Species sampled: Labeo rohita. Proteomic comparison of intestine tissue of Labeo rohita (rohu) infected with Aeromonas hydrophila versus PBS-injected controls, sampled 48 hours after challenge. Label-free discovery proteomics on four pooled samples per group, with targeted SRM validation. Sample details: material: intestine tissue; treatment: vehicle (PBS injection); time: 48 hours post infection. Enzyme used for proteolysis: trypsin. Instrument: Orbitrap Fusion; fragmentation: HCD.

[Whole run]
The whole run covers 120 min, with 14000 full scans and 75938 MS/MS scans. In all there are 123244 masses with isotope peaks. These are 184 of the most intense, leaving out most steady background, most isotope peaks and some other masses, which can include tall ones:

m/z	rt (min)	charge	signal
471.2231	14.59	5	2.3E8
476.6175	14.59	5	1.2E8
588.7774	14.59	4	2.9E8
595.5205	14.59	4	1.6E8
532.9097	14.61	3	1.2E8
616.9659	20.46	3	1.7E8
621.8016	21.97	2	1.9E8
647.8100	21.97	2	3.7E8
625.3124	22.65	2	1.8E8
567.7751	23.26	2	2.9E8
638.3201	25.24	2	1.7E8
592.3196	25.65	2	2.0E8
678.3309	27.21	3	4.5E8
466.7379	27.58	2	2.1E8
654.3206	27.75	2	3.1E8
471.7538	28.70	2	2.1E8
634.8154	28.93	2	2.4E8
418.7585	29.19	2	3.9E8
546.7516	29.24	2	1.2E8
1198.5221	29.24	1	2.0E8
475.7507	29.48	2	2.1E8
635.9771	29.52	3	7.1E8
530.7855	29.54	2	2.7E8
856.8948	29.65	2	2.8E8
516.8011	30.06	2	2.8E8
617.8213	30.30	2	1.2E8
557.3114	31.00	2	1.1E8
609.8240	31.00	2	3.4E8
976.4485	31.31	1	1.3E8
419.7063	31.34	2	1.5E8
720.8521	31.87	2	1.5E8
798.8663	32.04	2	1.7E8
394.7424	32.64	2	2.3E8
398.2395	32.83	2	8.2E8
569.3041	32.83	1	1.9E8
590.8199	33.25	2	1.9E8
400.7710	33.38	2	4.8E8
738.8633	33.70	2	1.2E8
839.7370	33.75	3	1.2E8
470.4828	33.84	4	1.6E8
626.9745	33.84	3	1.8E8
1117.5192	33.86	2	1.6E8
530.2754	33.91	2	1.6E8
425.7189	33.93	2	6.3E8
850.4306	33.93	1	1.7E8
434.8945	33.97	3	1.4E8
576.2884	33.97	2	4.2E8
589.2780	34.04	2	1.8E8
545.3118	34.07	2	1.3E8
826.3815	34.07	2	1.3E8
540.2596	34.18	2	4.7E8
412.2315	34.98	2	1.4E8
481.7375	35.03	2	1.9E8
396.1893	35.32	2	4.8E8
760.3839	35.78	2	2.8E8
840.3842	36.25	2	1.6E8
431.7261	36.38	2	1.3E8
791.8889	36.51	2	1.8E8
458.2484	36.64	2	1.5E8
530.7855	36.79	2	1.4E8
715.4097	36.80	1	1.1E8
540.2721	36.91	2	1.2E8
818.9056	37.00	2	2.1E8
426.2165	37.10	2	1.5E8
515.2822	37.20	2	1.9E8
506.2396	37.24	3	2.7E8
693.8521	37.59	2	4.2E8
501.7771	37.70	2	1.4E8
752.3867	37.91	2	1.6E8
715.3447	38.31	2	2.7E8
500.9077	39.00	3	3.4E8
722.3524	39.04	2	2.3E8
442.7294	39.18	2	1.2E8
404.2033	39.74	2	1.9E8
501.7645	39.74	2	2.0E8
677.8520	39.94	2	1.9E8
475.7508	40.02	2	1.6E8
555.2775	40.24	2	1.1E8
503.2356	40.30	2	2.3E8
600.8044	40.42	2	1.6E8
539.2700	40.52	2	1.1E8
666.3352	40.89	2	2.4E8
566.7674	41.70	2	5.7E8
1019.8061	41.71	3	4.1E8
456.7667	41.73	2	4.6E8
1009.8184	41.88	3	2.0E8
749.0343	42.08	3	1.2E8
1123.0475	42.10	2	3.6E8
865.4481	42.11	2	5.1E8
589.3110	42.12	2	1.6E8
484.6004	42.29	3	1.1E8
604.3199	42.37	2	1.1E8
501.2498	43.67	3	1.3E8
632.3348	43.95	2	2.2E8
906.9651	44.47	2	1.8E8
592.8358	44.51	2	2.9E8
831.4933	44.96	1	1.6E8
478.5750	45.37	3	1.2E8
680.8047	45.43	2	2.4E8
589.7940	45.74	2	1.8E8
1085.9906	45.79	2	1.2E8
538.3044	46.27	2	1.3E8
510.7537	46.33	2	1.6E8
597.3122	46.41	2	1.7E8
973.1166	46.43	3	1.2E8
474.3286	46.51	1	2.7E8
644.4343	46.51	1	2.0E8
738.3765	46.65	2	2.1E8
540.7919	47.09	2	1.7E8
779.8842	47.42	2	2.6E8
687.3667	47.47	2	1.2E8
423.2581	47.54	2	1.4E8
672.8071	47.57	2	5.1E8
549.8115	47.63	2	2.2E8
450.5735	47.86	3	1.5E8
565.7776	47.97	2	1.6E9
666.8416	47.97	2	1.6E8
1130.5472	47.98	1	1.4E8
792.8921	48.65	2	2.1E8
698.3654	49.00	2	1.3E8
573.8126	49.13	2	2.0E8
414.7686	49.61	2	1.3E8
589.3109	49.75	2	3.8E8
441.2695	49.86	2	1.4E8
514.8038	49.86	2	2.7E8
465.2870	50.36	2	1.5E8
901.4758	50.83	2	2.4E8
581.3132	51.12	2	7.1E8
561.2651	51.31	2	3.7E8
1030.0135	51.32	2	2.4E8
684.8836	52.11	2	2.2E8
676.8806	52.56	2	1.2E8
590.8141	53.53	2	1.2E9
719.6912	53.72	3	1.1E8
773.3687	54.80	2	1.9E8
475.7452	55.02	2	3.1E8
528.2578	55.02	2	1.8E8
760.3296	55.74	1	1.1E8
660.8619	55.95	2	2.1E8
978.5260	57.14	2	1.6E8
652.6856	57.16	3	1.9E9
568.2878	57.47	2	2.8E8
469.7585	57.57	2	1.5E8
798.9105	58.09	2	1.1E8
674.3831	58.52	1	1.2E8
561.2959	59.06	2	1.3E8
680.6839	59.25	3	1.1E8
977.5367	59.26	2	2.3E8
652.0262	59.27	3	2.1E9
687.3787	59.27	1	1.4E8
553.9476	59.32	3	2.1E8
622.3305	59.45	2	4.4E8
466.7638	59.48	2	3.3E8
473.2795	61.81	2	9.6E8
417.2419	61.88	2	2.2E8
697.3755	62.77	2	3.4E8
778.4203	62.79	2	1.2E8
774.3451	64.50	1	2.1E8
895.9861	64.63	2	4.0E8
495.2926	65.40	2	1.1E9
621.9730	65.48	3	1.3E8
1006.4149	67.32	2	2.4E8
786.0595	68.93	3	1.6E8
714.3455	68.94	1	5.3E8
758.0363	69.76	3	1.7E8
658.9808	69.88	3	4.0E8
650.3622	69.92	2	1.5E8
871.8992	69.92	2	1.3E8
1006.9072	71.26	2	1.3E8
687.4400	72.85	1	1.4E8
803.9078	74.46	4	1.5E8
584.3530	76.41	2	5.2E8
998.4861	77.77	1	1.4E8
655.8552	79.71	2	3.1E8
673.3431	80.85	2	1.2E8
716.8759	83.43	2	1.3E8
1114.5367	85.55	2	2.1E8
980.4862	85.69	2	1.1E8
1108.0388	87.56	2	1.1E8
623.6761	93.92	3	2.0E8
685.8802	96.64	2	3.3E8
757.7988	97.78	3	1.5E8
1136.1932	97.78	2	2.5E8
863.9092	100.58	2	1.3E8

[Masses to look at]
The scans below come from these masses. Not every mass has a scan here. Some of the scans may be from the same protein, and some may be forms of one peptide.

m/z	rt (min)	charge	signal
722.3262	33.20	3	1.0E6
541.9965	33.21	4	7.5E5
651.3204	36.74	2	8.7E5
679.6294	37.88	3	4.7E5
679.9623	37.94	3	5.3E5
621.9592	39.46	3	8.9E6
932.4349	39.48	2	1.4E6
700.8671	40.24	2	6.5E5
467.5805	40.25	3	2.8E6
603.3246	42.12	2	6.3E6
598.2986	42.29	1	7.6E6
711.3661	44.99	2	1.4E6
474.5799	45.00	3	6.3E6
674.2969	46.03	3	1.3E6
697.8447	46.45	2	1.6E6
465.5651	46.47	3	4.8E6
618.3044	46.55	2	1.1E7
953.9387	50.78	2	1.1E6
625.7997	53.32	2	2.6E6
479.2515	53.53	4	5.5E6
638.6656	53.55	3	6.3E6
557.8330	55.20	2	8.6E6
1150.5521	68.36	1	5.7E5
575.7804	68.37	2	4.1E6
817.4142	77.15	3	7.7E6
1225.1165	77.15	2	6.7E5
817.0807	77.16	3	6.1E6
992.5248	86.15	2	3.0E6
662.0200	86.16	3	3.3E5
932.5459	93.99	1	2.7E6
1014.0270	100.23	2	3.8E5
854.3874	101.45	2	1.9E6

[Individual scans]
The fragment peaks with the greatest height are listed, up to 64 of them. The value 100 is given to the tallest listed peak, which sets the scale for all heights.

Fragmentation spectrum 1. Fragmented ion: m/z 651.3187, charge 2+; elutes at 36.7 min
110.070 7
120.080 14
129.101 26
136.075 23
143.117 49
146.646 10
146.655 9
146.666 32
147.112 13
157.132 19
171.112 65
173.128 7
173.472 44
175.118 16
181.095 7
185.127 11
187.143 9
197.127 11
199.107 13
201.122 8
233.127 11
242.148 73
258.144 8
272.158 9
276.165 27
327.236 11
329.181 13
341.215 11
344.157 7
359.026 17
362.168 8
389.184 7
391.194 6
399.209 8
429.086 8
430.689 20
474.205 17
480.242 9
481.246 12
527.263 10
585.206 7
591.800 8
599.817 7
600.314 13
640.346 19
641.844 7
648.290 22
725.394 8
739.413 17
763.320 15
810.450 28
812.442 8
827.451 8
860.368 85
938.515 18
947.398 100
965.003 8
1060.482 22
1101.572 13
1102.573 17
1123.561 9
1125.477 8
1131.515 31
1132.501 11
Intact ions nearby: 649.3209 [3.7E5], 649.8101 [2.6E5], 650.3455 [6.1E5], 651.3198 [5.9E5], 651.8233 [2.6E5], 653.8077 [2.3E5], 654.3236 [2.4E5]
Assignments:
ion	m/z
y1 +R	175.118
y6	860.368
y6^2	430.689
y7 +S	947.398
y7^2	474.205
y8 +L	1060.482
y9 +A	1131.515
b2 +AV	171.112
b3 +A	242.148
a2	143.117
int. AL-28	157.132
int. LS-28	173.128
int. AL	185.127
int. LS	201.122
int. ALS	272.158
imm(F)	120.080
imm(Y)	136.075
Best hit: AVALSC[Carbamidomethyl]SQYFR [50%] or AVLASC[Carbamidomethyl]SQYFR [25%]
Likely also present: TPYQAVLQHSR, charge 2, m/z 650.35; its peaks: b2 199.107, b3 362.168, y3 399.209, y4 527.263, y5 640.346, y6 739.413, y7 810.450, y8 938.515, y9 1101.572

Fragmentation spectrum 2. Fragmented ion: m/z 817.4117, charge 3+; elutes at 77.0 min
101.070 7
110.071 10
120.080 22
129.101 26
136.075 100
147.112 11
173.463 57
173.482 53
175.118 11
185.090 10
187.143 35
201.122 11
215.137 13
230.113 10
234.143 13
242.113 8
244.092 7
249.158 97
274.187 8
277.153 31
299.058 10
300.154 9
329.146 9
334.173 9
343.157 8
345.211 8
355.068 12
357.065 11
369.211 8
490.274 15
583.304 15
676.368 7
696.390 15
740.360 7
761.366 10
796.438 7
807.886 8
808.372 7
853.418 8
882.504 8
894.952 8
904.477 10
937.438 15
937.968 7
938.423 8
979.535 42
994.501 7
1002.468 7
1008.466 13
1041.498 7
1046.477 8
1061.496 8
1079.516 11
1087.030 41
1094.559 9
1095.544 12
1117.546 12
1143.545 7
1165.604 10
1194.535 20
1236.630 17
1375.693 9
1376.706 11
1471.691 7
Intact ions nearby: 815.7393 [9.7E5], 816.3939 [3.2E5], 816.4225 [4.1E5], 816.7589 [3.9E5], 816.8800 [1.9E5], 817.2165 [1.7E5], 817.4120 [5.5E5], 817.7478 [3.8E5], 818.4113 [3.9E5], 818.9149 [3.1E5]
Assignments:
ion	m/z
y1 +K	147.112
y2 +S	234.143
y5 +SYV	583.304
y6 +I	696.390
y9 +PSV	979.535
y9^2	490.274
y10 +D	1094.559
y11 +A	1165.604
y12 +A	1236.630
y21^2	1087.030
b2 +YL	277.153
b3 +G	334.173
y1-18	129.101
b22-17^2	1143.545
a2	249.158
int. PS	185.090
int. LS	201.122
int. LGE	300.154
imm(H)	110.071
imm(Y)	136.075
Best hit: YLGELSDAHNLAADPSVISYVSK with an M+1 precursor [70%] or YLGELSDAHN[Deamidated]LAADPSVISYVSK [15%]
Source protein: N-acetylmuramoyl-L-alanine amidase (H4Q32_009704, A0ABQ8MSZ5)

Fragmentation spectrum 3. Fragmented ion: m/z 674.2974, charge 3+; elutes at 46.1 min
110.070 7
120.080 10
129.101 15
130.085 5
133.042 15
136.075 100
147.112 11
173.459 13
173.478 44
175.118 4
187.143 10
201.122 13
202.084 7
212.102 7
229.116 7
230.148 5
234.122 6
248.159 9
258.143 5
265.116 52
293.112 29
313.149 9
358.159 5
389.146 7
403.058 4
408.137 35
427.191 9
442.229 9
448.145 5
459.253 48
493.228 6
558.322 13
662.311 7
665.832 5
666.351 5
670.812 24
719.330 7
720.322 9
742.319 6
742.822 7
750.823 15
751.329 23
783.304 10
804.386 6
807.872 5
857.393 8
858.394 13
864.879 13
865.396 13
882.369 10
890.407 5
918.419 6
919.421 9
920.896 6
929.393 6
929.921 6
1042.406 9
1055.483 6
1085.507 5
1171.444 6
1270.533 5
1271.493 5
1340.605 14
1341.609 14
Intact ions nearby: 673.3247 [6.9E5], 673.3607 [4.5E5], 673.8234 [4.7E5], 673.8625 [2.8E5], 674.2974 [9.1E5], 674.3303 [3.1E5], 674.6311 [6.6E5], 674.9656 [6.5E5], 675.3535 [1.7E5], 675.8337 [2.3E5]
Assignments:
ion	m/z
y1 +K	147.112
y2 +T	248.159
y4 +PN	459.253
y5 +V	558.322
y7 +MD	804.386
y8 +N	918.419
y9 +H	1055.483
y12 +PST	1340.605
y12^2	670.812
y13^2 +C[Carbamidomethyl]	750.823
y15^2 +DI	864.879
y16^2 +E	929.393
b2 +YE	293.112
b3 +D	408.137
y1-18	129.101
y1-17	130.085
y2-18	230.148
y4-17	442.229
y13-17^2	742.319
y16-17^2	920.896
a2	265.116
int. DI-28	201.122
int. PN	212.102
int. DI	229.116
int. PNT	313.149
int. EDI	358.159
int. DIC[Carbamidomethyl]	389.146
imm(H)	110.070
imm(C(cam))	133.042
imm(Y)	136.075
y13-17^2 M+1	742.822
y13^2 M+1	751.329
y12 M+1	1341.609
Best hit: YEDIC[Carbamidomethyl]PSTHNMDVPNTK [99%]
Source protein: non-specific serine/threonine protein kinase (ROHU_027119, A0A498MIC8)

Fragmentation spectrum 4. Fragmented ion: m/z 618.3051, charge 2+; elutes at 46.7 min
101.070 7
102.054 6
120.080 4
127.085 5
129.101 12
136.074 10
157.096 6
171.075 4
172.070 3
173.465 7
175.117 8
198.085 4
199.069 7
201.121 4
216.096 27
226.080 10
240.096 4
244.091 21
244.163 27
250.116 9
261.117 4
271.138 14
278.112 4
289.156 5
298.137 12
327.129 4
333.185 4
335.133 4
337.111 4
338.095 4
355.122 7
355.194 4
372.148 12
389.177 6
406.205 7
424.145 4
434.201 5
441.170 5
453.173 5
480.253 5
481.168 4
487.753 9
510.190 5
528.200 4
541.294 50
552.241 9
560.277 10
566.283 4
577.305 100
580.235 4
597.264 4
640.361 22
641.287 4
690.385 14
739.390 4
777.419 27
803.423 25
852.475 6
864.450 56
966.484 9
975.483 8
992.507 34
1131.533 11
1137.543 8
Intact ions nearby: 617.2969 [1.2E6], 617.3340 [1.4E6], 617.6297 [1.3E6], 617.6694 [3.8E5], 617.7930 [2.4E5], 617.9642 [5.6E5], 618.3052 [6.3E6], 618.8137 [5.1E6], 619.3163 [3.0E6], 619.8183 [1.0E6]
Assignments:
ion	m/z
y1 +R	175.117
y3 +GT	333.185
y4 +F	480.253
y5 +P	577.305
y5^2	289.156
y6 +I	690.385
y7 +S	777.419
y8 +S	864.450
y9 +Q	992.507
b2 +NE	244.091
b3 +Q	372.148
y5-17	560.277
y9-17	975.483
y9-18^2	487.753
b2-18	226.080
b3-17	355.122
b4-18	441.170
b5-18	528.200
b6-18	641.287
a2	216.096
int. SI	201.121
imm(Q)	101.070
imm(E)	102.054
imm(F)	120.080
Best hit: NEQSSIPFGTR [99%]
Source protein: N-acetylmuramoyl-L-alanine amidase (H4Q32_009704, A0ABQ8MSZ5)

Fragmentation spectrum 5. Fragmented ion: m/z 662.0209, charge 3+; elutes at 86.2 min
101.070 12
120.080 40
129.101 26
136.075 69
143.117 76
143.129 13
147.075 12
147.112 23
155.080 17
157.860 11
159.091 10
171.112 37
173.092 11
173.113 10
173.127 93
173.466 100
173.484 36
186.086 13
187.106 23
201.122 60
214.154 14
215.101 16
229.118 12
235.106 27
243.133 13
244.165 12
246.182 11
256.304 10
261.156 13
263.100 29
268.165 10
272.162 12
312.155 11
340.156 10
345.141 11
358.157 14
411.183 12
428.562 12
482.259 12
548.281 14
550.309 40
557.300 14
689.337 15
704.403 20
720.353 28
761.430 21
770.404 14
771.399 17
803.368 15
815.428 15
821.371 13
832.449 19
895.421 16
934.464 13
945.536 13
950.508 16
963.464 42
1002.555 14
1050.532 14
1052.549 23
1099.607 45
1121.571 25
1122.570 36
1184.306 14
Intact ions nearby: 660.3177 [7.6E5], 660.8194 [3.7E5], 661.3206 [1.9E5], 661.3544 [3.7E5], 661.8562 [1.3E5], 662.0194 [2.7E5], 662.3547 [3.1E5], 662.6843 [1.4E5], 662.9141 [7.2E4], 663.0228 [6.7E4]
Assignments:
ion	m/z
y1 +K	147.112
y2 +V	246.182
y3^2 +V	173.127
y6 +MLD	704.403
y7 +Q	832.449
y8 +L	945.536
y9 +G	1002.555
y10 +P	1099.607
y10^2	550.309
b2 +AV	171.112
y1-18	129.101
y7-17	815.428
b5-18	482.259
a2	143.117
a3	272.162
int. PGL	268.165
int. ANPG	340.156
imm(Q)	101.070
Best hit: AVESIEAANPGLQMLDVVK [99%]
Source protein: N-acetylmuramoyl-L-alanine amidase (H4Q32_009704, A0ABQ8MSZ5)

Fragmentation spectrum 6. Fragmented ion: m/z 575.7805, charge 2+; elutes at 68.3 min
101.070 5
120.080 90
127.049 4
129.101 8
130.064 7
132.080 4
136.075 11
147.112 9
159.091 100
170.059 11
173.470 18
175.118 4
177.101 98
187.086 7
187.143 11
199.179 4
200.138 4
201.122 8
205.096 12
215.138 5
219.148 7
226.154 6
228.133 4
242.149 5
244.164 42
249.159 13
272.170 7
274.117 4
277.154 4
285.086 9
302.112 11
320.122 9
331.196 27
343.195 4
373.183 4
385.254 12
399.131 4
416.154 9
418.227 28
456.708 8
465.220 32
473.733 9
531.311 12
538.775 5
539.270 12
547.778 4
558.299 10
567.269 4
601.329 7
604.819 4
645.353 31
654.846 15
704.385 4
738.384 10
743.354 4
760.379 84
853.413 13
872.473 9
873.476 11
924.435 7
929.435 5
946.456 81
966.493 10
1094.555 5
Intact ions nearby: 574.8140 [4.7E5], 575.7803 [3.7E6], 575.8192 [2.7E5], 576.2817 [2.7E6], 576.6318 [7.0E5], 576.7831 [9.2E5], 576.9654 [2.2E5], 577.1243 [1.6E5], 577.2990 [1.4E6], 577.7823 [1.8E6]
Assignments:
ion	m/z
y1 +K	147.112
y2 +P	244.164
y3 +S	331.196
y4 +S	418.227
y5 +I	531.311
y6 +N	645.353
y7 +D	760.379
y8 +W	946.456
y8^2	473.733
b2 +GF	205.096
y1-18	129.101
y2-18	226.154
y7-17	743.354
y8-17	929.435
y8-17^2	465.220
b2-18	187.086
a2	177.101
precursor-17^2	567.269
int. NI-28	200.138
int. IS	201.122
int. NI	228.133
int. WD-28	274.117
int. WD	302.112
int. WDN	416.154
imm(F)	120.080
imm(W)	159.091
Best hit: GFWDNISSPK [99%]
Source protein: N-acetylmuramoyl-L-alanine amidase (H4Q32_009704, A0ABQ8MSZ5)

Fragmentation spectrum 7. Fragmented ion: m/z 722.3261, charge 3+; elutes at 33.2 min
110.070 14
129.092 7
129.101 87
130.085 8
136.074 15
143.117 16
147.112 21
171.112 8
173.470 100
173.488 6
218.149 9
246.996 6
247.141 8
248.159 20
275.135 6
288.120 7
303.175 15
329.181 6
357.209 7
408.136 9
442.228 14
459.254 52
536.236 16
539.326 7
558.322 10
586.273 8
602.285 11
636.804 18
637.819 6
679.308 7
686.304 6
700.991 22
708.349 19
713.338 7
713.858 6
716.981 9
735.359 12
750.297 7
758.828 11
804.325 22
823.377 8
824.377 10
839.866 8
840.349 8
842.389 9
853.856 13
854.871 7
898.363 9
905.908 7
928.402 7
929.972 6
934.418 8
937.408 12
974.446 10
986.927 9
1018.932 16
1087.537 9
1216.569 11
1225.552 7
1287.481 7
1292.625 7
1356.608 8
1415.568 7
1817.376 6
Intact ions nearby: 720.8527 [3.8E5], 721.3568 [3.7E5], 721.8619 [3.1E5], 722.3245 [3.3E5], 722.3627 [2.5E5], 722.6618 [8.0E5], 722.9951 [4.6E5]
Relative to scan 3, the neutral mass is about 144.09 Da heavier. Shared peaks include that scan's y1, y2, y4 and y5.
Assignments:
ion	m/z
y1 +K	147.112
y2 +T	248.159
y4 +PN	459.254
y5 +V	558.322
y8 +NM[Oxidation]D	934.418
y12	1356.608
y13^2 +C[Carbamidomethyl]	758.828
y16^2 +EDI	937.408
y17^2 +Y	1018.932
b4	536.236
b13^2	804.325
b14^2 +V	853.856
y1-18	129.101
y1-17	130.085
y4-17	442.228
y16-18^2	928.402
y17-64^2	986.927
b2-17	275.135
precursor-64^3	700.991
int. YED	408.136
imm(H)	110.070
imm(Y)	136.074
Best hit: KYEDIC[Carbamidomethyl]PSTHNM[Oxidation]DVPNTK [99%]
Source protein: non-specific serine/threonine protein kinase (ROHU_027119, A0A498MIC8)
Likely also present: AVTGYKDPYTEAK, charge 2, m/z 721.86; its peaks: b2 171.112, y2 218.149, b4 329.181, y6 708.349, b7 735.359, y7 823.377

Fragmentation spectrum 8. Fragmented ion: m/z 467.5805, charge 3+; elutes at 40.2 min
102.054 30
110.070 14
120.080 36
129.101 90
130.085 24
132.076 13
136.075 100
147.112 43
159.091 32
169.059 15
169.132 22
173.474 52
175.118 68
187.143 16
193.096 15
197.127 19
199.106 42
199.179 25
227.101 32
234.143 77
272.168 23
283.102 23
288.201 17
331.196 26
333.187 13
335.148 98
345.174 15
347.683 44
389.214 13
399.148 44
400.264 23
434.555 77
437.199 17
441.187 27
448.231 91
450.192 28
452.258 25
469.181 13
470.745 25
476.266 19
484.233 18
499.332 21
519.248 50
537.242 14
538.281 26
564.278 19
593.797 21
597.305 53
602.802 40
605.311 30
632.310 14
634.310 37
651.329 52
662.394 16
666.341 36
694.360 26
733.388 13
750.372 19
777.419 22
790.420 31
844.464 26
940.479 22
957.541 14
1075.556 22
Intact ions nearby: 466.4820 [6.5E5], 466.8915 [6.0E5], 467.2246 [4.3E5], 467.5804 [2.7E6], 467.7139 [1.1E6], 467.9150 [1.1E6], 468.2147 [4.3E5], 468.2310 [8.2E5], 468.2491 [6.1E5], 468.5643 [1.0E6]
Assignments:
ion	m/z
y1 +K	147.112
y2 +S	234.143
y4 +IE	476.266
y5 +E	605.311
y7 +GK	790.420
y8^2 +L	452.258
y10 +GD	1075.556
y10^2	538.281
y11^2 +E	602.802
y12^2 +P	651.329
y12^3	434.555
b2 +VP	197.127
y1-18	129.101
y1-17	130.085
y3-18	345.174
y11-18^2	593.797
a2	169.132
int. PEGD	399.148
imm(E)	102.054
Best hit: VPEGDLGKEIESK [99%]
Source protein: non-specific serine/threonine protein kinase (ROHU_027119, A0A498MIC8)

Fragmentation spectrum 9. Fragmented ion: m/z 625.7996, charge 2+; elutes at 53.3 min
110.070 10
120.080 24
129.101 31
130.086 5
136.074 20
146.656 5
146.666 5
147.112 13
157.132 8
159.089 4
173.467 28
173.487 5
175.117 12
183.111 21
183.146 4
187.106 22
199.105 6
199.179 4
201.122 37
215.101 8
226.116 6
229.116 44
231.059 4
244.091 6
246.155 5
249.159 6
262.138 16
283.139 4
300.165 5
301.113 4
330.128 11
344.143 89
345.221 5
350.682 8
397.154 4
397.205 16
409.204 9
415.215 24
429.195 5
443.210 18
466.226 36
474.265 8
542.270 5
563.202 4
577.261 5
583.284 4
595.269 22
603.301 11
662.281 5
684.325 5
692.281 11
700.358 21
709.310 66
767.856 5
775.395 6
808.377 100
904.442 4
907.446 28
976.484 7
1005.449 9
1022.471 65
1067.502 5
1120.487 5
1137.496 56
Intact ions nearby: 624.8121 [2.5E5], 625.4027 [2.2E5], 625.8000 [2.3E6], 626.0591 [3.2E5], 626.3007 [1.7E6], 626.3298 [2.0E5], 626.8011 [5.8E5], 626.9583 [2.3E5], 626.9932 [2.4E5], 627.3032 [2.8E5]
Assignments:
ion	m/z
y1 +K	147.112
y2 +D	262.138
y3 +F	409.204
y4 +G	466.226
y5 +E	595.269
y6 +N	709.310
y7 +V	808.377
y8 +V	907.446
y9 +D	1022.471
y10 +D	1137.496
b2 +LD	229.116
b3 +D	344.143
b4 +V	443.210
y1-18	129.101
y1-17	130.086
y5-18	577.261
y6-17	692.281
y9-17	1005.449
a2	201.122
a4	415.215
int. DV-28	187.106
int. DV	215.101
int. DD	231.059
int. NE	244.091
int. NEG	301.113
int. DDV	330.128
int. DDVV	429.195
imm(F)	120.080
Best hit: LDDVVNEGFDK [99%]
Source protein: N-acetylmuramoyl-L-alanine amidase (H4Q32_009704, A0ABQ8MSZ5)
Likely also present: KVADYIGSEHHEVSFTPEEGIR, charge 4, m/z 625.81; its peaks: y1 175.117, y3 345.221, y4 474.265, y5 603.301, y6 700.358

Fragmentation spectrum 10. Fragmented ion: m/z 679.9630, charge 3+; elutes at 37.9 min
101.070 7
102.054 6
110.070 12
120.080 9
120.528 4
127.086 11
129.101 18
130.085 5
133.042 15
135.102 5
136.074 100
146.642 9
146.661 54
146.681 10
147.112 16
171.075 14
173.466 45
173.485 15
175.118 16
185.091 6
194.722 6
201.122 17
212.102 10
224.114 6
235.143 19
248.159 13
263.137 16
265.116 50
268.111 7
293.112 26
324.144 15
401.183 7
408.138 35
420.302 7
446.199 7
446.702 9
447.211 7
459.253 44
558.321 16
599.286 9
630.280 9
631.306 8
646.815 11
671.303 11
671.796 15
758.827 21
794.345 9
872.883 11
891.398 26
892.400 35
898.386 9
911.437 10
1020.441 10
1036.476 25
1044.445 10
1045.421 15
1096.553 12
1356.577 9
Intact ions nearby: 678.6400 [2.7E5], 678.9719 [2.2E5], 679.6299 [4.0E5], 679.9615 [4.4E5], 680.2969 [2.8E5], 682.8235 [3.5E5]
Assignments:
ion	m/z
y1 +K	147.112
y2 +T	248.159
y4 +PN	459.253
y5 +V	558.321
y11^2	630.280
y13^2 +C[Carbamidomethyl]P	758.827
y15^2 +DI	872.883
b2 +YE	293.112
b3 +D	408.138
y1-18	129.101
y1-17	130.085
a2	265.116
imm(E)	102.054
imm(H)	110.070
imm(C(cam))	133.042
imm(Y)	136.074
Best hit: YEDIC[Carbamidomethyl]PSTHNM[Oxidation]DVPNTK with an M+1 precursor [90%] or YEDIC[Carbamidomethyl]P[Oxidation]STHNMDVPNTK with an M+1 precursor [5%]
Source protein: non-specific serine/threonine protein kinase (ROHU_027119, A0A498MIC8)

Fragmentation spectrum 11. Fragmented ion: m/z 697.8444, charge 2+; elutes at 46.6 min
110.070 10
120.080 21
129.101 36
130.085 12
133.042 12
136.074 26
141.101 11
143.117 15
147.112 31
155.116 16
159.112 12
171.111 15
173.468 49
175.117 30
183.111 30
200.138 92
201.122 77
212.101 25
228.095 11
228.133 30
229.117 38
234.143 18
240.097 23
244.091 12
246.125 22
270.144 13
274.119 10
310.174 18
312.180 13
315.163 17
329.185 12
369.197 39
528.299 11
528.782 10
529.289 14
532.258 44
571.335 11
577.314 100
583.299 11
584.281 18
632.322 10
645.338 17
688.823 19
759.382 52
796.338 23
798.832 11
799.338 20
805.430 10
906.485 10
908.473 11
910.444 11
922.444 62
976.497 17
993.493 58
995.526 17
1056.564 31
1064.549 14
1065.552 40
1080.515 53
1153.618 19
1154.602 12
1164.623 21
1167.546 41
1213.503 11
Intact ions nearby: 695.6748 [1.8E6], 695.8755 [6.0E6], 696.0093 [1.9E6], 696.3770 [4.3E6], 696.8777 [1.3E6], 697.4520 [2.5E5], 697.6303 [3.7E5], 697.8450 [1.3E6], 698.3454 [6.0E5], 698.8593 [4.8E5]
Assignments:
ion	m/z
y1 +R	175.117
y2 +H	312.180
y3 +G	369.197
y4 +Y	532.258
y5 +L	645.338
y6 +N	759.382
y7 +Y	922.444
y8 +A	993.493
y9 +S	1080.515
y10 +S	1167.546
y10^2	584.281
b3 +GGL	228.133
b4 +S	315.163
a3	200.138
imm(H)	110.070
imm(Y)	136.074
Best hit: GGLSSAYNLYGHR [99%]
Source protein: N-acetylmuramoyl-L-alanine amidase (H4Q32_009704, A0ABQ8MSZ5)

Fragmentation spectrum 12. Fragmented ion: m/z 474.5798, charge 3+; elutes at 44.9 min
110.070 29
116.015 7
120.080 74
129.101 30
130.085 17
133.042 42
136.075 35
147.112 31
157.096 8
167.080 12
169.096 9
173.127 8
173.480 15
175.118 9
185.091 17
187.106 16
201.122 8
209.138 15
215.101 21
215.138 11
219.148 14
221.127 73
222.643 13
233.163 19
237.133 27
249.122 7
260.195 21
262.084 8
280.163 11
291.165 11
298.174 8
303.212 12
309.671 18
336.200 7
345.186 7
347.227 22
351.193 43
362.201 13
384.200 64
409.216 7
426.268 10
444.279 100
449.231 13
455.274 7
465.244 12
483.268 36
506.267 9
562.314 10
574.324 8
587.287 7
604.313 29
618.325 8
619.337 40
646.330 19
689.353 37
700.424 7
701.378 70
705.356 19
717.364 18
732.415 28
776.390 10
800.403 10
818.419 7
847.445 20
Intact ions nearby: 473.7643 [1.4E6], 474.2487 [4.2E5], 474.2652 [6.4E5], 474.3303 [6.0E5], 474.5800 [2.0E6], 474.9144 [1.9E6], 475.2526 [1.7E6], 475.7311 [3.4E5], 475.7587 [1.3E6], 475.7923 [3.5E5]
Assignments:
ion	m/z
y1 +K	147.112
y2 +I	260.195
y3 +S	347.227
y4 +P	444.279
y4^2	222.643
y5 +C[Carbamidomethyl]	604.313
y6 +T	705.356
y7 +A	776.390
b3 +FVH	384.200
b4 +V	483.268
b5 +Y	646.330
b6 +A	717.364
b7 +T	818.419
y1-18	129.101
y1-17	130.085
y4-18	426.268
y5-17	587.287
b7-18	800.403
a2	219.148
a4	455.274
int. PS-28	157.096
int. PS-18	167.080
int. SI-28	173.127
int. PS	185.091
int. SI	201.122
int. VH-28	209.138
int. VH	237.133
int. TC[Carbamidomethyl]	262.084
int. PSI-18	280.163
int. PSI	298.174
int. VHV	336.200
imm(H)	110.070
imm(F)	120.080
imm(C(cam))	133.042
imm(Y)	136.075
Best hit: FVHVYATC[Carbamidomethyl]PSIK [99%]
Source protein: N-acetylmuramoyl-L-alanine amidase (H4Q32_009704, A0ABQ8MSZ5)
Likely also present: VDLGLSAGSK, charge 2, m/z 473.76; its peaks: b2 215.101, y3 291.165, y4 362.201, y5 449.231, y6 562.314, y7 619.337, y8 732.415, y9 847.445

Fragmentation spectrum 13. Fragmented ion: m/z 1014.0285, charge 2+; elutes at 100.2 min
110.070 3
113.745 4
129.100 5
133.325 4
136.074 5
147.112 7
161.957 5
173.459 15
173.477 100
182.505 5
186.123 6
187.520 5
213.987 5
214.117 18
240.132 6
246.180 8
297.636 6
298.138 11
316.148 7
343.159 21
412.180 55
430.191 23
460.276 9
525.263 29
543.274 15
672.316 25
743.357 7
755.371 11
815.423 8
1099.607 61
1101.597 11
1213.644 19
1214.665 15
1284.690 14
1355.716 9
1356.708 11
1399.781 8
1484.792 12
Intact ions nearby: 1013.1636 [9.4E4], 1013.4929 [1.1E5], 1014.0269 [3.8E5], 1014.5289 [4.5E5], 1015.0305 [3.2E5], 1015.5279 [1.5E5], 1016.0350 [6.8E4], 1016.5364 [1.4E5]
Compared with scan 5, the neutral mass is about 43.00 Da heavier. The peaks in common include that scan's y1, y2 and y10. Moved by the same mass: scan 5's b2 to 214.117.
Assignments:
ion	m/z
y1 +K	147.112
y2 +V	246.180
y4 +DV	460.276
y10	1099.607
y11 +N	1213.644
y12 +A	1284.690
y13 +A	1355.716
b2 +[Carbamyl]-AV	214.117
b3 +E	343.159
b4 +S	430.191
b5 +I	543.274
b6 +E	672.316
b7 +A	743.357
y1-18	129.100
y7-17	815.423
b4-18	412.180
b5-18	525.263
a2	186.123
int. VES-18	298.138
int. VES	316.148
y13 M+1	1356.708
Best hit: [Carbamyl]-AVESIEAANPGLQMLDVVK [90%]
Source protein: N-acetylmuramoyl-L-alanine amidase (H4Q32_009704, A0ABQ8MSZ5)

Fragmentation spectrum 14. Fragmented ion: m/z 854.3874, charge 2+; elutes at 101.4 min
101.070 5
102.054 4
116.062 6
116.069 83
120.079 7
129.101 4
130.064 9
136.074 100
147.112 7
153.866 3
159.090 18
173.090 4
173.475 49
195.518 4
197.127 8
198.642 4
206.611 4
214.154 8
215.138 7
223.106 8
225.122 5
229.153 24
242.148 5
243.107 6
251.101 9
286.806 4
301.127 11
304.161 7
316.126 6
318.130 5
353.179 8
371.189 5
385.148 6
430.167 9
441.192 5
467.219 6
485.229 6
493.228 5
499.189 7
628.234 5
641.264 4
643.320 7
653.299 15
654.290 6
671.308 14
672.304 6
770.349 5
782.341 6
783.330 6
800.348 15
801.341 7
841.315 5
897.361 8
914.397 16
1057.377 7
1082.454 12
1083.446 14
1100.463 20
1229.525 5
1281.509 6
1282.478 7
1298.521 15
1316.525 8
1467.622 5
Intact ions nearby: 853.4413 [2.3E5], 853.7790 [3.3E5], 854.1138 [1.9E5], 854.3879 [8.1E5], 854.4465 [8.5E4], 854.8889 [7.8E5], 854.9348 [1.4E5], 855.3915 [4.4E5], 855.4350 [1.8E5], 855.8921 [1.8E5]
Assignments:
ion	m/z
y1 +P	116.069
y2 +L	229.153
b3 +EIQ	371.189
b4 +N	485.229
b5 +W	671.308
b6 +E	800.348
b7 +N	914.397
b8 +W	1100.463
b2-18	225.122
b3-18	353.179
b4-18	467.219
b5-18	653.299
b5-17	654.290
b6-18	782.341
b6-17	783.330
b7-17	897.361
b8-18	1082.454
b8-17	1083.446
b10-18	1298.521
a1	102.054
a2	215.138
int. IQ-28	214.154
int. SY-28	223.106
int. IQ	242.148
int. QN	243.107
int. SY	251.101
int. NW	301.127
int. WE	316.126
int. NWE	430.167
int. ESYL	493.228
imm(Q)	101.070
imm(Y)	136.074
imm(W)	159.090
Best hit: EIQNWENWESYLP [99%]
Source protein: a variant or close relative of N-acetylmuramoyl-L-alanine amidase (H4Q32_009704, A0ABQ8MSZ5)

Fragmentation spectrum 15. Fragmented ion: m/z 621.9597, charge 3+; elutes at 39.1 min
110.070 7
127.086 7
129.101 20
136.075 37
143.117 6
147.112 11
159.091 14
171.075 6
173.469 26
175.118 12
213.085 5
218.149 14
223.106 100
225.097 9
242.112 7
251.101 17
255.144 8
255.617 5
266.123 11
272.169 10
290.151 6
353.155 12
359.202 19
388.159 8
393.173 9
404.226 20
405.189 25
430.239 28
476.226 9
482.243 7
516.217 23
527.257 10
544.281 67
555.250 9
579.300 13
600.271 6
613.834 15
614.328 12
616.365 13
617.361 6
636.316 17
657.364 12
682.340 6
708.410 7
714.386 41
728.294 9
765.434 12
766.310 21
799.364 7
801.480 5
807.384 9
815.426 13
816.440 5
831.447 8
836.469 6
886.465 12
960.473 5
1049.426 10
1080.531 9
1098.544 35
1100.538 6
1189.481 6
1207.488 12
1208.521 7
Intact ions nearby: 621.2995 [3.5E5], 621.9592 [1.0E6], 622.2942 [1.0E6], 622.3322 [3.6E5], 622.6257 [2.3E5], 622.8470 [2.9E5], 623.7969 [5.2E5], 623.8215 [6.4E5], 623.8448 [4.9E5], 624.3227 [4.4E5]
Assignments:
ion	m/z
y1 +R	175.118
y2 +P	272.169
y3 +S	359.202
y4 +A	430.239
y5 +N	544.281
y6 +L	657.364
y7 +G	714.386
y8 +T	815.426
y9 +A	886.465
y11 +PD	1098.544
y13^2 +HQ	682.340
y15^2 +YS	807.384
b2 +SY	251.101
b6	766.310
b9 +PDA	1049.426
b11 +TG	1207.488
y2-17	255.144
y5-17	527.257
y11-18	1080.531
b9-18^2	516.217
b11-18	1189.481
a2	223.106
int. PD	213.085
int. SH	225.097
int. HQ	266.123
int. SHQ	353.155
int. YSH	388.159
imm(H)	110.070
imm(Y)	136.075
Best hit: SYYSHQPDATGLNASPR [99%]
Source protein: N-acetylmuramoyl-L-alanine amidase (H4Q32_009704, A0ABQ8MSZ5)

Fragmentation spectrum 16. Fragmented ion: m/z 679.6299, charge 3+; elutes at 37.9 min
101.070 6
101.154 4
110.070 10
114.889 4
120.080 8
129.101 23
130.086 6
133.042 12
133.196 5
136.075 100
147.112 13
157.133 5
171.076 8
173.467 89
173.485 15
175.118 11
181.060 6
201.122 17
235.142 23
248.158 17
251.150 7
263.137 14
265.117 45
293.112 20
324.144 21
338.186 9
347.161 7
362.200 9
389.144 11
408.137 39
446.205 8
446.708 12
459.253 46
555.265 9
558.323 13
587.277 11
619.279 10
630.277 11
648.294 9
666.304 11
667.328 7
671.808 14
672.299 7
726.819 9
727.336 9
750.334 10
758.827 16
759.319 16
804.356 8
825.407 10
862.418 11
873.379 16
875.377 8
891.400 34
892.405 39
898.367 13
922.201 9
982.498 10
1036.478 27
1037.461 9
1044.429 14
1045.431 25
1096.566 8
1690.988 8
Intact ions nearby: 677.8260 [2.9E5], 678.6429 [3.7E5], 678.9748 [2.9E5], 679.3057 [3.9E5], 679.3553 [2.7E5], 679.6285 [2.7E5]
Against scan 3, this peptide measures about 16.00 Da heavier. The peaks in common include scan 3's b2, b3, y1, y2, y4 and y5. Moved by the same mass, divided by the ion's charge: scan 3's y13^2 to 758.827.
Assignments:
ion	m/z
y1 +K	147.112
y2 +T	248.158
y3 +N	362.200
y4 +P	459.253
y5 +V	558.323
y11^2	630.277
y13^2 +C[Carbamidomethyl]P	758.827
b2 +YE	293.112
b3 +D	408.137
y1-18	129.101
y1-17	130.086
a2	265.117
int. DIC[Carbamidomethyl]	389.144
imm(H)	110.070
imm(C(cam))	133.042
imm(Y)	136.075
Best hit: YEDIC[Carbamidomethyl]PSTHNM[Oxidation]DVPNTK [99%]
Source protein: non-specific serine/threonine protein kinase (ROHU_027119, A0A498MIC8)

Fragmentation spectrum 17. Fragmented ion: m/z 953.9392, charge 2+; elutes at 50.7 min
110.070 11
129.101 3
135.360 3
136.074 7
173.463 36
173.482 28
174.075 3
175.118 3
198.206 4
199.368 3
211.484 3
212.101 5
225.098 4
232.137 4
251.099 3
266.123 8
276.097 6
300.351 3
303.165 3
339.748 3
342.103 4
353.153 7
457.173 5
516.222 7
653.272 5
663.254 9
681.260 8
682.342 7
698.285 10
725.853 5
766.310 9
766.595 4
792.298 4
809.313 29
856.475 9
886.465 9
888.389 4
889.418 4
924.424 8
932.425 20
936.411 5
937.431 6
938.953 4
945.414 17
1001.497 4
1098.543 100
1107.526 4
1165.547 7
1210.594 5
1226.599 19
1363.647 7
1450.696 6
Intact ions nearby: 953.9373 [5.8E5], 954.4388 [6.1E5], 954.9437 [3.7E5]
Assignments:
ion	m/z
y1 +R	175.118
y9	886.465
y10 +D	1001.497
y11 +P	1098.543
y12 +Q	1226.599
y13 +H	1363.647
y13^2	682.342
y14 +S	1450.696
y14^2	725.853
b3 +[Carbamyl]-SYY	457.173
b5 +SH	681.260
b6 +Q	809.313
b2-18	276.097
b5-18	663.254
b6-17	792.298
b14-17^2	766.310
precursor-17^2	945.414
int. SH	225.098
int. HQ	266.123
int. SHQ	353.153
imm(H)	110.070
imm(Y)	136.074
Best hit: [Carbamyl]-SYYSHQPDATGLNASPR [40%]
Source protein: N-acetylmuramoyl-L-alanine amidase (H4Q32_009704, A0ABQ8MSZ5), if the peptide is right

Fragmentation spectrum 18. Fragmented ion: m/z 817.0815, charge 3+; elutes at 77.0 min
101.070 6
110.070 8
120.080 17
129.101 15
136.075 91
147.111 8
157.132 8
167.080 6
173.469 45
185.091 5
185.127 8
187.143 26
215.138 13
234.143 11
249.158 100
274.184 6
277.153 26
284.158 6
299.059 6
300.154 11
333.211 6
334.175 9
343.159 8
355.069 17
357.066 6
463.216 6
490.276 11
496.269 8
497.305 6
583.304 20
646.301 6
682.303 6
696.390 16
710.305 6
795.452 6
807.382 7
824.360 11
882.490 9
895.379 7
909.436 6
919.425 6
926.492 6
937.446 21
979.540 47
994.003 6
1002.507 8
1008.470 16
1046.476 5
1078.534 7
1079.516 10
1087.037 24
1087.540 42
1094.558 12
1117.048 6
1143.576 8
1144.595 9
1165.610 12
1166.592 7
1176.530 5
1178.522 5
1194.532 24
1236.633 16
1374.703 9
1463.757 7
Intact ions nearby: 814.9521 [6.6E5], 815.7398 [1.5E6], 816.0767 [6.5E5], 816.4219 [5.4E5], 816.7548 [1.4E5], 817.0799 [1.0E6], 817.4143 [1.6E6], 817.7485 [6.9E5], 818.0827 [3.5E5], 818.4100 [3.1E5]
Assignments:
ion	m/z
y1 +K	147.111
y2 +S	234.143
y3 +V	333.211
y4 +Y	496.269
y5 +S	583.304
y6 +I	696.390
y7 +V	795.452
y8 +S	882.490
y9 +P	979.540
y9^2	490.276
y10 +D	1094.558
y11 +A	1165.610
y12 +A	1236.633
y14 +NL	1463.757
y19^2	994.003
y21^2 +GE	1087.037
y22^2 +L	1143.576
b2 +YL	277.153
b3 +G	334.175
b4 +E	463.216
y1-18	129.101
y21-17^2	1078.534
a2	249.158
int. LA-28	157.132
int. PS-18	167.080
int. PS	185.091
int. LA	185.127
int. PSV	284.158
int. LGE	300.154
imm(H)	110.070
imm(Y)	136.075
y21^2 M+1	1087.540
Best hit: YLGELSDAHNLAADPSVISYVSK [99%]
Source protein: N-acetylmuramoyl-L-alanine amidase (H4Q32_009704, A0ABQ8MSZ5)

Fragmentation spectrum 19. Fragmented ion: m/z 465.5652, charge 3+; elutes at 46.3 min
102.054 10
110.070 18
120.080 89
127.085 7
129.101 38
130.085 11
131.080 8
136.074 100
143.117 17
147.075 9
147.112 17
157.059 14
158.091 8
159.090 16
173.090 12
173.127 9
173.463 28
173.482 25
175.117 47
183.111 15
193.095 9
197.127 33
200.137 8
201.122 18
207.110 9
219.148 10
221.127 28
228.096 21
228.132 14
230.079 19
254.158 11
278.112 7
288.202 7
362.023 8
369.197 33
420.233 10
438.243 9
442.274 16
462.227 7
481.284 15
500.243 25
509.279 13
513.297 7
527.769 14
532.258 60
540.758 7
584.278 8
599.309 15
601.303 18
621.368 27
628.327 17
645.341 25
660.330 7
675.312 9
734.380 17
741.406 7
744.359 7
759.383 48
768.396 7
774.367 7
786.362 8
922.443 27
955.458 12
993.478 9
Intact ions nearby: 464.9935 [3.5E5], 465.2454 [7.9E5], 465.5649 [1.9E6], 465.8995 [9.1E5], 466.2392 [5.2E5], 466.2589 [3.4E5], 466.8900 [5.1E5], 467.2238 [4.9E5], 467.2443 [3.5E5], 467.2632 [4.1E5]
Same neutral mass as scan 11, at another charge and at about the same time. Recurring here: scan 11's y1, y3, y4, y5, y6, y7, y8 and y10^2.
Assignments:
ion	m/z
y1 +R	175.117
y3 +GH	369.197
y4 +Y	532.258
y5 +L	645.341
y6 +N	759.383
y7 +Y	922.443
y8 +A	993.478
y9^2 +S	540.758
y10^2 +S	584.278
b3 +GGL	228.132
y1-17	158.091
a3	200.137
int. AYNL	462.227
imm(H)	110.070
imm(Y)	136.074
Best hit: GGLSSAYNLYGHR [99%]
Source protein: N-acetylmuramoyl-L-alanine amidase (H4Q32_009704, A0ABQ8MSZ5)

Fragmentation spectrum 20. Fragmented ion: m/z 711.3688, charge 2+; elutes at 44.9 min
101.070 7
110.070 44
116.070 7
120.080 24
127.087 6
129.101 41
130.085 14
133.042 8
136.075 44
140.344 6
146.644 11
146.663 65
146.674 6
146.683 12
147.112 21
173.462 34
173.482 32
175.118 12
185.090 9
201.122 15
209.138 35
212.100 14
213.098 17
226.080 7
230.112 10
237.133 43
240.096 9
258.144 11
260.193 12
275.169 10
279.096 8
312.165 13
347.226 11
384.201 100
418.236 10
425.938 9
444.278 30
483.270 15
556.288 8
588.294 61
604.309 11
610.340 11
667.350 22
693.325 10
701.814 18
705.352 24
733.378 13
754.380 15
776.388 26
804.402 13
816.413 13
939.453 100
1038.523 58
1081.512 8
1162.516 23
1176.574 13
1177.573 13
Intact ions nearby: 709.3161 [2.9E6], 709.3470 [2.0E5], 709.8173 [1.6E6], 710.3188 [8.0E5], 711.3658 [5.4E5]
The same neutral mass as scan 12, at another charge and at about the same time. The peaks in common include that scan's b4, y1, y2, y3, y4, y5, y6 and y7.
Assignments:
ion	m/z
y1 +K	147.112
y2 +I	260.193
y3 +S	347.226
y4 +P	444.278
y5 +C[Carbamidomethyl]	604.309
y6 +T	705.352
y7 +A	776.388
y8 +Y	939.453
y9 +V	1038.523
y10^2 +H	588.294
b3 +FVH	384.201
b4 +V	483.270
b10	1162.516
y1-18	129.101
y1-17	130.085
int. PS	185.090
int. SI	201.122
int. VH-28	209.138
int. VH	237.133
imm(H)	110.070
imm(F)	120.080
imm(C(cam))	133.042
imm(Y)	136.075
Best hit: FVHVYATC[Carbamidomethyl]PSIK [99%]
Source protein: N-acetylmuramoyl-L-alanine amidase (H4Q32_009704, A0ABQ8MSZ5)

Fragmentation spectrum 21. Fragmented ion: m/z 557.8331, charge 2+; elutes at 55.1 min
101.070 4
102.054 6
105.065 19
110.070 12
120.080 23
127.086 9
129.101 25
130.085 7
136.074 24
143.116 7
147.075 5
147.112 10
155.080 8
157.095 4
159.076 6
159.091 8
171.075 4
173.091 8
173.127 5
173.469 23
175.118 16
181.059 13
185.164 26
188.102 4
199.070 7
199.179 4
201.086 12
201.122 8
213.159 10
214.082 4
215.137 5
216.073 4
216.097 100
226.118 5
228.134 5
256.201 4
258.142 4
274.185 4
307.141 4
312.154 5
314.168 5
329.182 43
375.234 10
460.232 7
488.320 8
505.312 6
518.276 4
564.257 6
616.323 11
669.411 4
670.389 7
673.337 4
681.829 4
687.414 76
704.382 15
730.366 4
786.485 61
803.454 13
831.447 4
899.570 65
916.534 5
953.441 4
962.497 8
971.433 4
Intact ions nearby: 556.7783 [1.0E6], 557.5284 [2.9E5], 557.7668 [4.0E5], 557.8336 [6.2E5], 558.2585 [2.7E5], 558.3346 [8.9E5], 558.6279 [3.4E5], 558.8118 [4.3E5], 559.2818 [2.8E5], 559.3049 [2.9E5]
Assignments:
ion	m/z
y1 +R	175.118
y2 +V	274.185
y3 +T	375.234
y4 +L	488.320
y6 +QA	687.414
y7 +V	786.485
y8 +L	899.570
b2 +SQ	216.097
b3 +L	329.182
y6-18	669.411
y6-17	670.389
y9-18^2	505.312
b2-17	199.070
b3-17	312.154
a2	188.102
int. TV-28	173.127
int. LV-28	185.164
int. TV	201.122
int. LV	213.159
int. LT	215.137
int. VQ	228.134
imm(Q)	101.070
Best hit: SQLVQALTVR [99%]
Source protein: N-acetylmuramoyl-L-alanine amidase (H4Q32_009704, A0ABQ8MSZ5)

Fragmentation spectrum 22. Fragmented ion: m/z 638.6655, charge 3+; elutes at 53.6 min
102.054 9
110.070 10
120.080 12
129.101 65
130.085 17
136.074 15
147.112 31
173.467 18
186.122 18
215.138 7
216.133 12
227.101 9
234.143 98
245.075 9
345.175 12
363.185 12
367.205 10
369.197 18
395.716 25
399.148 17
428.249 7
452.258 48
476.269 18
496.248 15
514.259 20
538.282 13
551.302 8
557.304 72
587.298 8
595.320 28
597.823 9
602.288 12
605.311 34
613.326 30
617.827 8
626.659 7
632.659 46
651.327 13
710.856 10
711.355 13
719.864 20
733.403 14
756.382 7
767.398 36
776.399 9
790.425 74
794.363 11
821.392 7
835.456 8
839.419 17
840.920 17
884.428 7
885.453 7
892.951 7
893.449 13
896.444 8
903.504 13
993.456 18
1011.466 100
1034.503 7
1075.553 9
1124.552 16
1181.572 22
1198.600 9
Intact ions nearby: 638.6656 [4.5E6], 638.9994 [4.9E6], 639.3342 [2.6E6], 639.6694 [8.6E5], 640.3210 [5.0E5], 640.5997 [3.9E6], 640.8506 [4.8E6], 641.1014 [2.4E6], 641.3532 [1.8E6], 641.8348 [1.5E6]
Relative to scan 8, this peptide measures about 513.25 Da heavier. Recurring here: scan 8's y2, y4, y5, y7, y8^2, y10, y10^2 and y12^2.
Assignments:
ion	m/z
y1 +K	147.112
y2 +S	234.143
y3 +E	363.185
y4 +I	476.269
y5 +E	605.311
y6 +K	733.403
y6^2	367.205
y7 +G	790.425
y7^2	395.716
y8 +L	903.504
y8^2	452.258
y10 +GD	1075.553
y10^2	538.282
y12^2 +PE	651.327
y15^2 +LRV	835.456
y15^3	557.304
b2 +ED	245.075
b4 +LR	514.259
b5 +V	613.326
b7 +PE	839.419
b8 +G	896.444
b9 +D	1011.466
b10 +L	1124.552
b11 +G	1181.572
b13^2 +KE	719.864
b14^2 +I	776.399
b15^2 +E	840.920
b16^2 +S	884.428
y1-18	129.101
y1-17	130.085
y2-18	216.133
y3-18	345.175
y5-18	587.298
b4-18	496.248
b5-18	595.320
b9-18	993.456
b13-18^2	710.856
b14-18^2	767.398
a1	102.054
precursor-18^3	632.659
int. GK	186.122
int. PE	227.101
int. PEGD	399.148
int. LGKE	428.249
b13-18^2 M+1	711.355
Best hit: EDLRVPEGDLGKEIESK [99%]
Source protein: non-specific serine/threonine protein kinase (ROHU_027119, A0A498MIC8)

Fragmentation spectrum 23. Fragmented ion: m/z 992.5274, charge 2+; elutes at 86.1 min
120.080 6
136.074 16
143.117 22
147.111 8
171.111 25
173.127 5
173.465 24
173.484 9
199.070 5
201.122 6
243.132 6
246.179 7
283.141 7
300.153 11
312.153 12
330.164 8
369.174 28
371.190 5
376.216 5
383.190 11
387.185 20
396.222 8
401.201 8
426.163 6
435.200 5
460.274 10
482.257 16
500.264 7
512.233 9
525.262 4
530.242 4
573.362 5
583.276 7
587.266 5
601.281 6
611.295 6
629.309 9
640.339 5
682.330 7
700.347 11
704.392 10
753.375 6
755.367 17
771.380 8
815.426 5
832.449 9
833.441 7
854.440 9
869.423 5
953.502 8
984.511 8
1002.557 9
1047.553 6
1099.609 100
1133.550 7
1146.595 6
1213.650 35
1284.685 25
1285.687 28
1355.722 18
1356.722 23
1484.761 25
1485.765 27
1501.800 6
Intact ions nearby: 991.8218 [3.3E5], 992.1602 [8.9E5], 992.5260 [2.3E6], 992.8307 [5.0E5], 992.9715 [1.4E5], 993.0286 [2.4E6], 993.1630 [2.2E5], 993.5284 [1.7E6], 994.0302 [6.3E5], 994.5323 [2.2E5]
Same neutral mass as scan 5, at another charge and at about the same time. Recurring here: that scan's b2, y1, y2, y6, y7, y9 and y10.
Assignments:
ion	m/z
y1 +K	147.111
y2 +V	246.179
y4 +DV	460.274
y5 +L	573.362
y6 +M	704.392
y7 +Q	832.449
y9 +GL	1002.557
y10 +P	1099.609
y11 +N	1213.650
y12 +A	1284.685
y13 +A	1355.722
y14 +E	1484.761
b2 +AV	171.111
b3 +E	300.153
b4 +S	387.185
b5 +I	500.264
b6 +E	629.309
b7 +A	700.347
b8 +A	771.380
y7-17	815.426
b4-18	369.174
b5-18	482.257
b6-18	611.295
b7-18	682.330
b8-18	753.375
a2	143.117
int. SI-28	173.127
int. SI	201.122
int. IE	243.132
int. ESI-18	312.153
int. ESI	330.164
int. PGLQ	396.222
int. SIEA	401.201
int. PGLQML	640.339
y12 M+1	1285.687
y13 M+1	1356.722
y14 M+1	1485.765
Best hit: AVESIEAANPGLQMLDVVK [99%]
Source protein: N-acetylmuramoyl-L-alanine amidase (H4Q32_009704, A0ABQ8MSZ5)

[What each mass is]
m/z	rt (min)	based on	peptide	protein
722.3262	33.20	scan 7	KYEDIC[Carbamidomethyl]PSTHNM[Oxidation]DVPNTK	non-specific serine/threonine protein kinase (A0A498MIC8)
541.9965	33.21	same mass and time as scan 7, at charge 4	KYEDIC[Carbamidomethyl]PSTHNM[Oxidation]DVPNTK	non-specific serine/threonine protein kinase (A0A498MIC8)
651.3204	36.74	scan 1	AVALSC[Carbamidomethyl]SQYFR (only a guess)	-
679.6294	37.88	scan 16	YEDIC[Carbamidomethyl]PSTHNM[Oxidation]DVPNTK	non-specific serine/threonine protein kinase (A0A498MIC8)
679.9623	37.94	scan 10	YEDIC[Carbamidomethyl]PSTHNM[Oxidation]DVPNTK with an M+1 precursor (site uncertain)	non-specific serine/threonine protein kinase (A0A498MIC8)
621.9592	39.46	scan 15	SYYSHQPDATGLNASPR	N-acetylmuramoyl-L-alanine amidase (A0ABQ8MSZ5)
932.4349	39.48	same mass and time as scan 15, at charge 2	SYYSHQPDATGLNASPR	N-acetylmuramoyl-L-alanine amidase (A0ABQ8MSZ5)
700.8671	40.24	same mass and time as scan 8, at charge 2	VPEGDLGKEIESK	non-specific serine/threonine protein kinase (A0A498MIC8)
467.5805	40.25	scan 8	VPEGDLGKEIESK	non-specific serine/threonine protein kinase (A0A498MIC8)
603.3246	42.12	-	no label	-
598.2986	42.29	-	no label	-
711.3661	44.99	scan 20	FVHVYATC[Carbamidomethyl]PSIK	N-acetylmuramoyl-L-alanine amidase (A0ABQ8MSZ5)
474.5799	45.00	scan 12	FVHVYATC[Carbamidomethyl]PSIK	N-acetylmuramoyl-L-alanine amidase (A0ABQ8MSZ5)
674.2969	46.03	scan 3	YEDIC[Carbamidomethyl]PSTHNMDVPNTK	non-specific serine/threonine protein kinase (A0A498MIC8)
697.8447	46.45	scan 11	GGLSSAYNLYGHR	N-acetylmuramoyl-L-alanine amidase (A0ABQ8MSZ5)
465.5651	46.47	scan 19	GGLSSAYNLYGHR	N-acetylmuramoyl-L-alanine amidase (A0ABQ8MSZ5)
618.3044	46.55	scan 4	NEQSSIPFGTR	N-acetylmuramoyl-L-alanine amidase (A0ABQ8MSZ5)
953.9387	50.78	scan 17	[Carbamyl]-SYYSHQPDATGLNASPR (only a guess)	N-acetylmuramoyl-L-alanine amidase (A0ABQ8MSZ5), if the peptide is right
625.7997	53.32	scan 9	LDDVVNEGFDK	N-acetylmuramoyl-L-alanine amidase (A0ABQ8MSZ5)
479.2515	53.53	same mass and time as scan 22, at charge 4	EDLRVPEGDLGKEIESK	non-specific serine/threonine protein kinase (A0A498MIC8)
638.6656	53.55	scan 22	EDLRVPEGDLGKEIESK	non-specific serine/threonine protein kinase (A0A498MIC8)
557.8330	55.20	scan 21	SQLVQALTVR	N-acetylmuramoyl-L-alanine amidase (A0ABQ8MSZ5)
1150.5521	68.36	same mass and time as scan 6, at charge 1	GFWDNISSPK	N-acetylmuramoyl-L-alanine amidase (A0ABQ8MSZ5)
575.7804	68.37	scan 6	GFWDNISSPK	N-acetylmuramoyl-L-alanine amidase (A0ABQ8MSZ5)
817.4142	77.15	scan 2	YLGELSDAHNLAADPSVISYVSK with an M+1 precursor (uncertain)	N-acetylmuramoyl-L-alanine amidase (A0ABQ8MSZ5)
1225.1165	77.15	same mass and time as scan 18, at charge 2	YLGELSDAHNLAADPSVISYVSK	N-acetylmuramoyl-L-alanine amidase (A0ABQ8MSZ5)
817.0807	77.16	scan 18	YLGELSDAHNLAADPSVISYVSK	N-acetylmuramoyl-L-alanine amidase (A0ABQ8MSZ5)
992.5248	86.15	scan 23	AVESIEAANPGLQMLDVVK	N-acetylmuramoyl-L-alanine amidase (A0ABQ8MSZ5)
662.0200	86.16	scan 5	AVESIEAANPGLQMLDVVK	N-acetylmuramoyl-L-alanine amidase (A0ABQ8MSZ5)
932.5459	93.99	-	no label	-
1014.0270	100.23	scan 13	[Carbamyl]-AVESIEAANPGLQMLDVVK	N-acetylmuramoyl-L-alanine amidase (A0ABQ8MSZ5)
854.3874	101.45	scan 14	EIQNWENWESYLP	a variant or close relative of N-acetylmuramoyl-L-alanine amidase (A0ABQ8MSZ5)

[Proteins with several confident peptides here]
- Scans 2, 4, 5, 6, 9, 11, 12, 13, 14, 15, 18, 19, 20, 21 and 23: 10 peptides of N-acetylmuramoyl-L-alanine amidase (H4Q32_009704, A0ABQ8MSZ5) or of its close relatives. Scan 17 may belong here too.
- Scans 3, 7, 8, 10, 16 and 22: 4 peptides of non-specific serine/threonine protein kinase (ROHU_027119, A0A498MIC8). These scans cover residues 1310-1327 and 1352-1368 of its 1396 residues.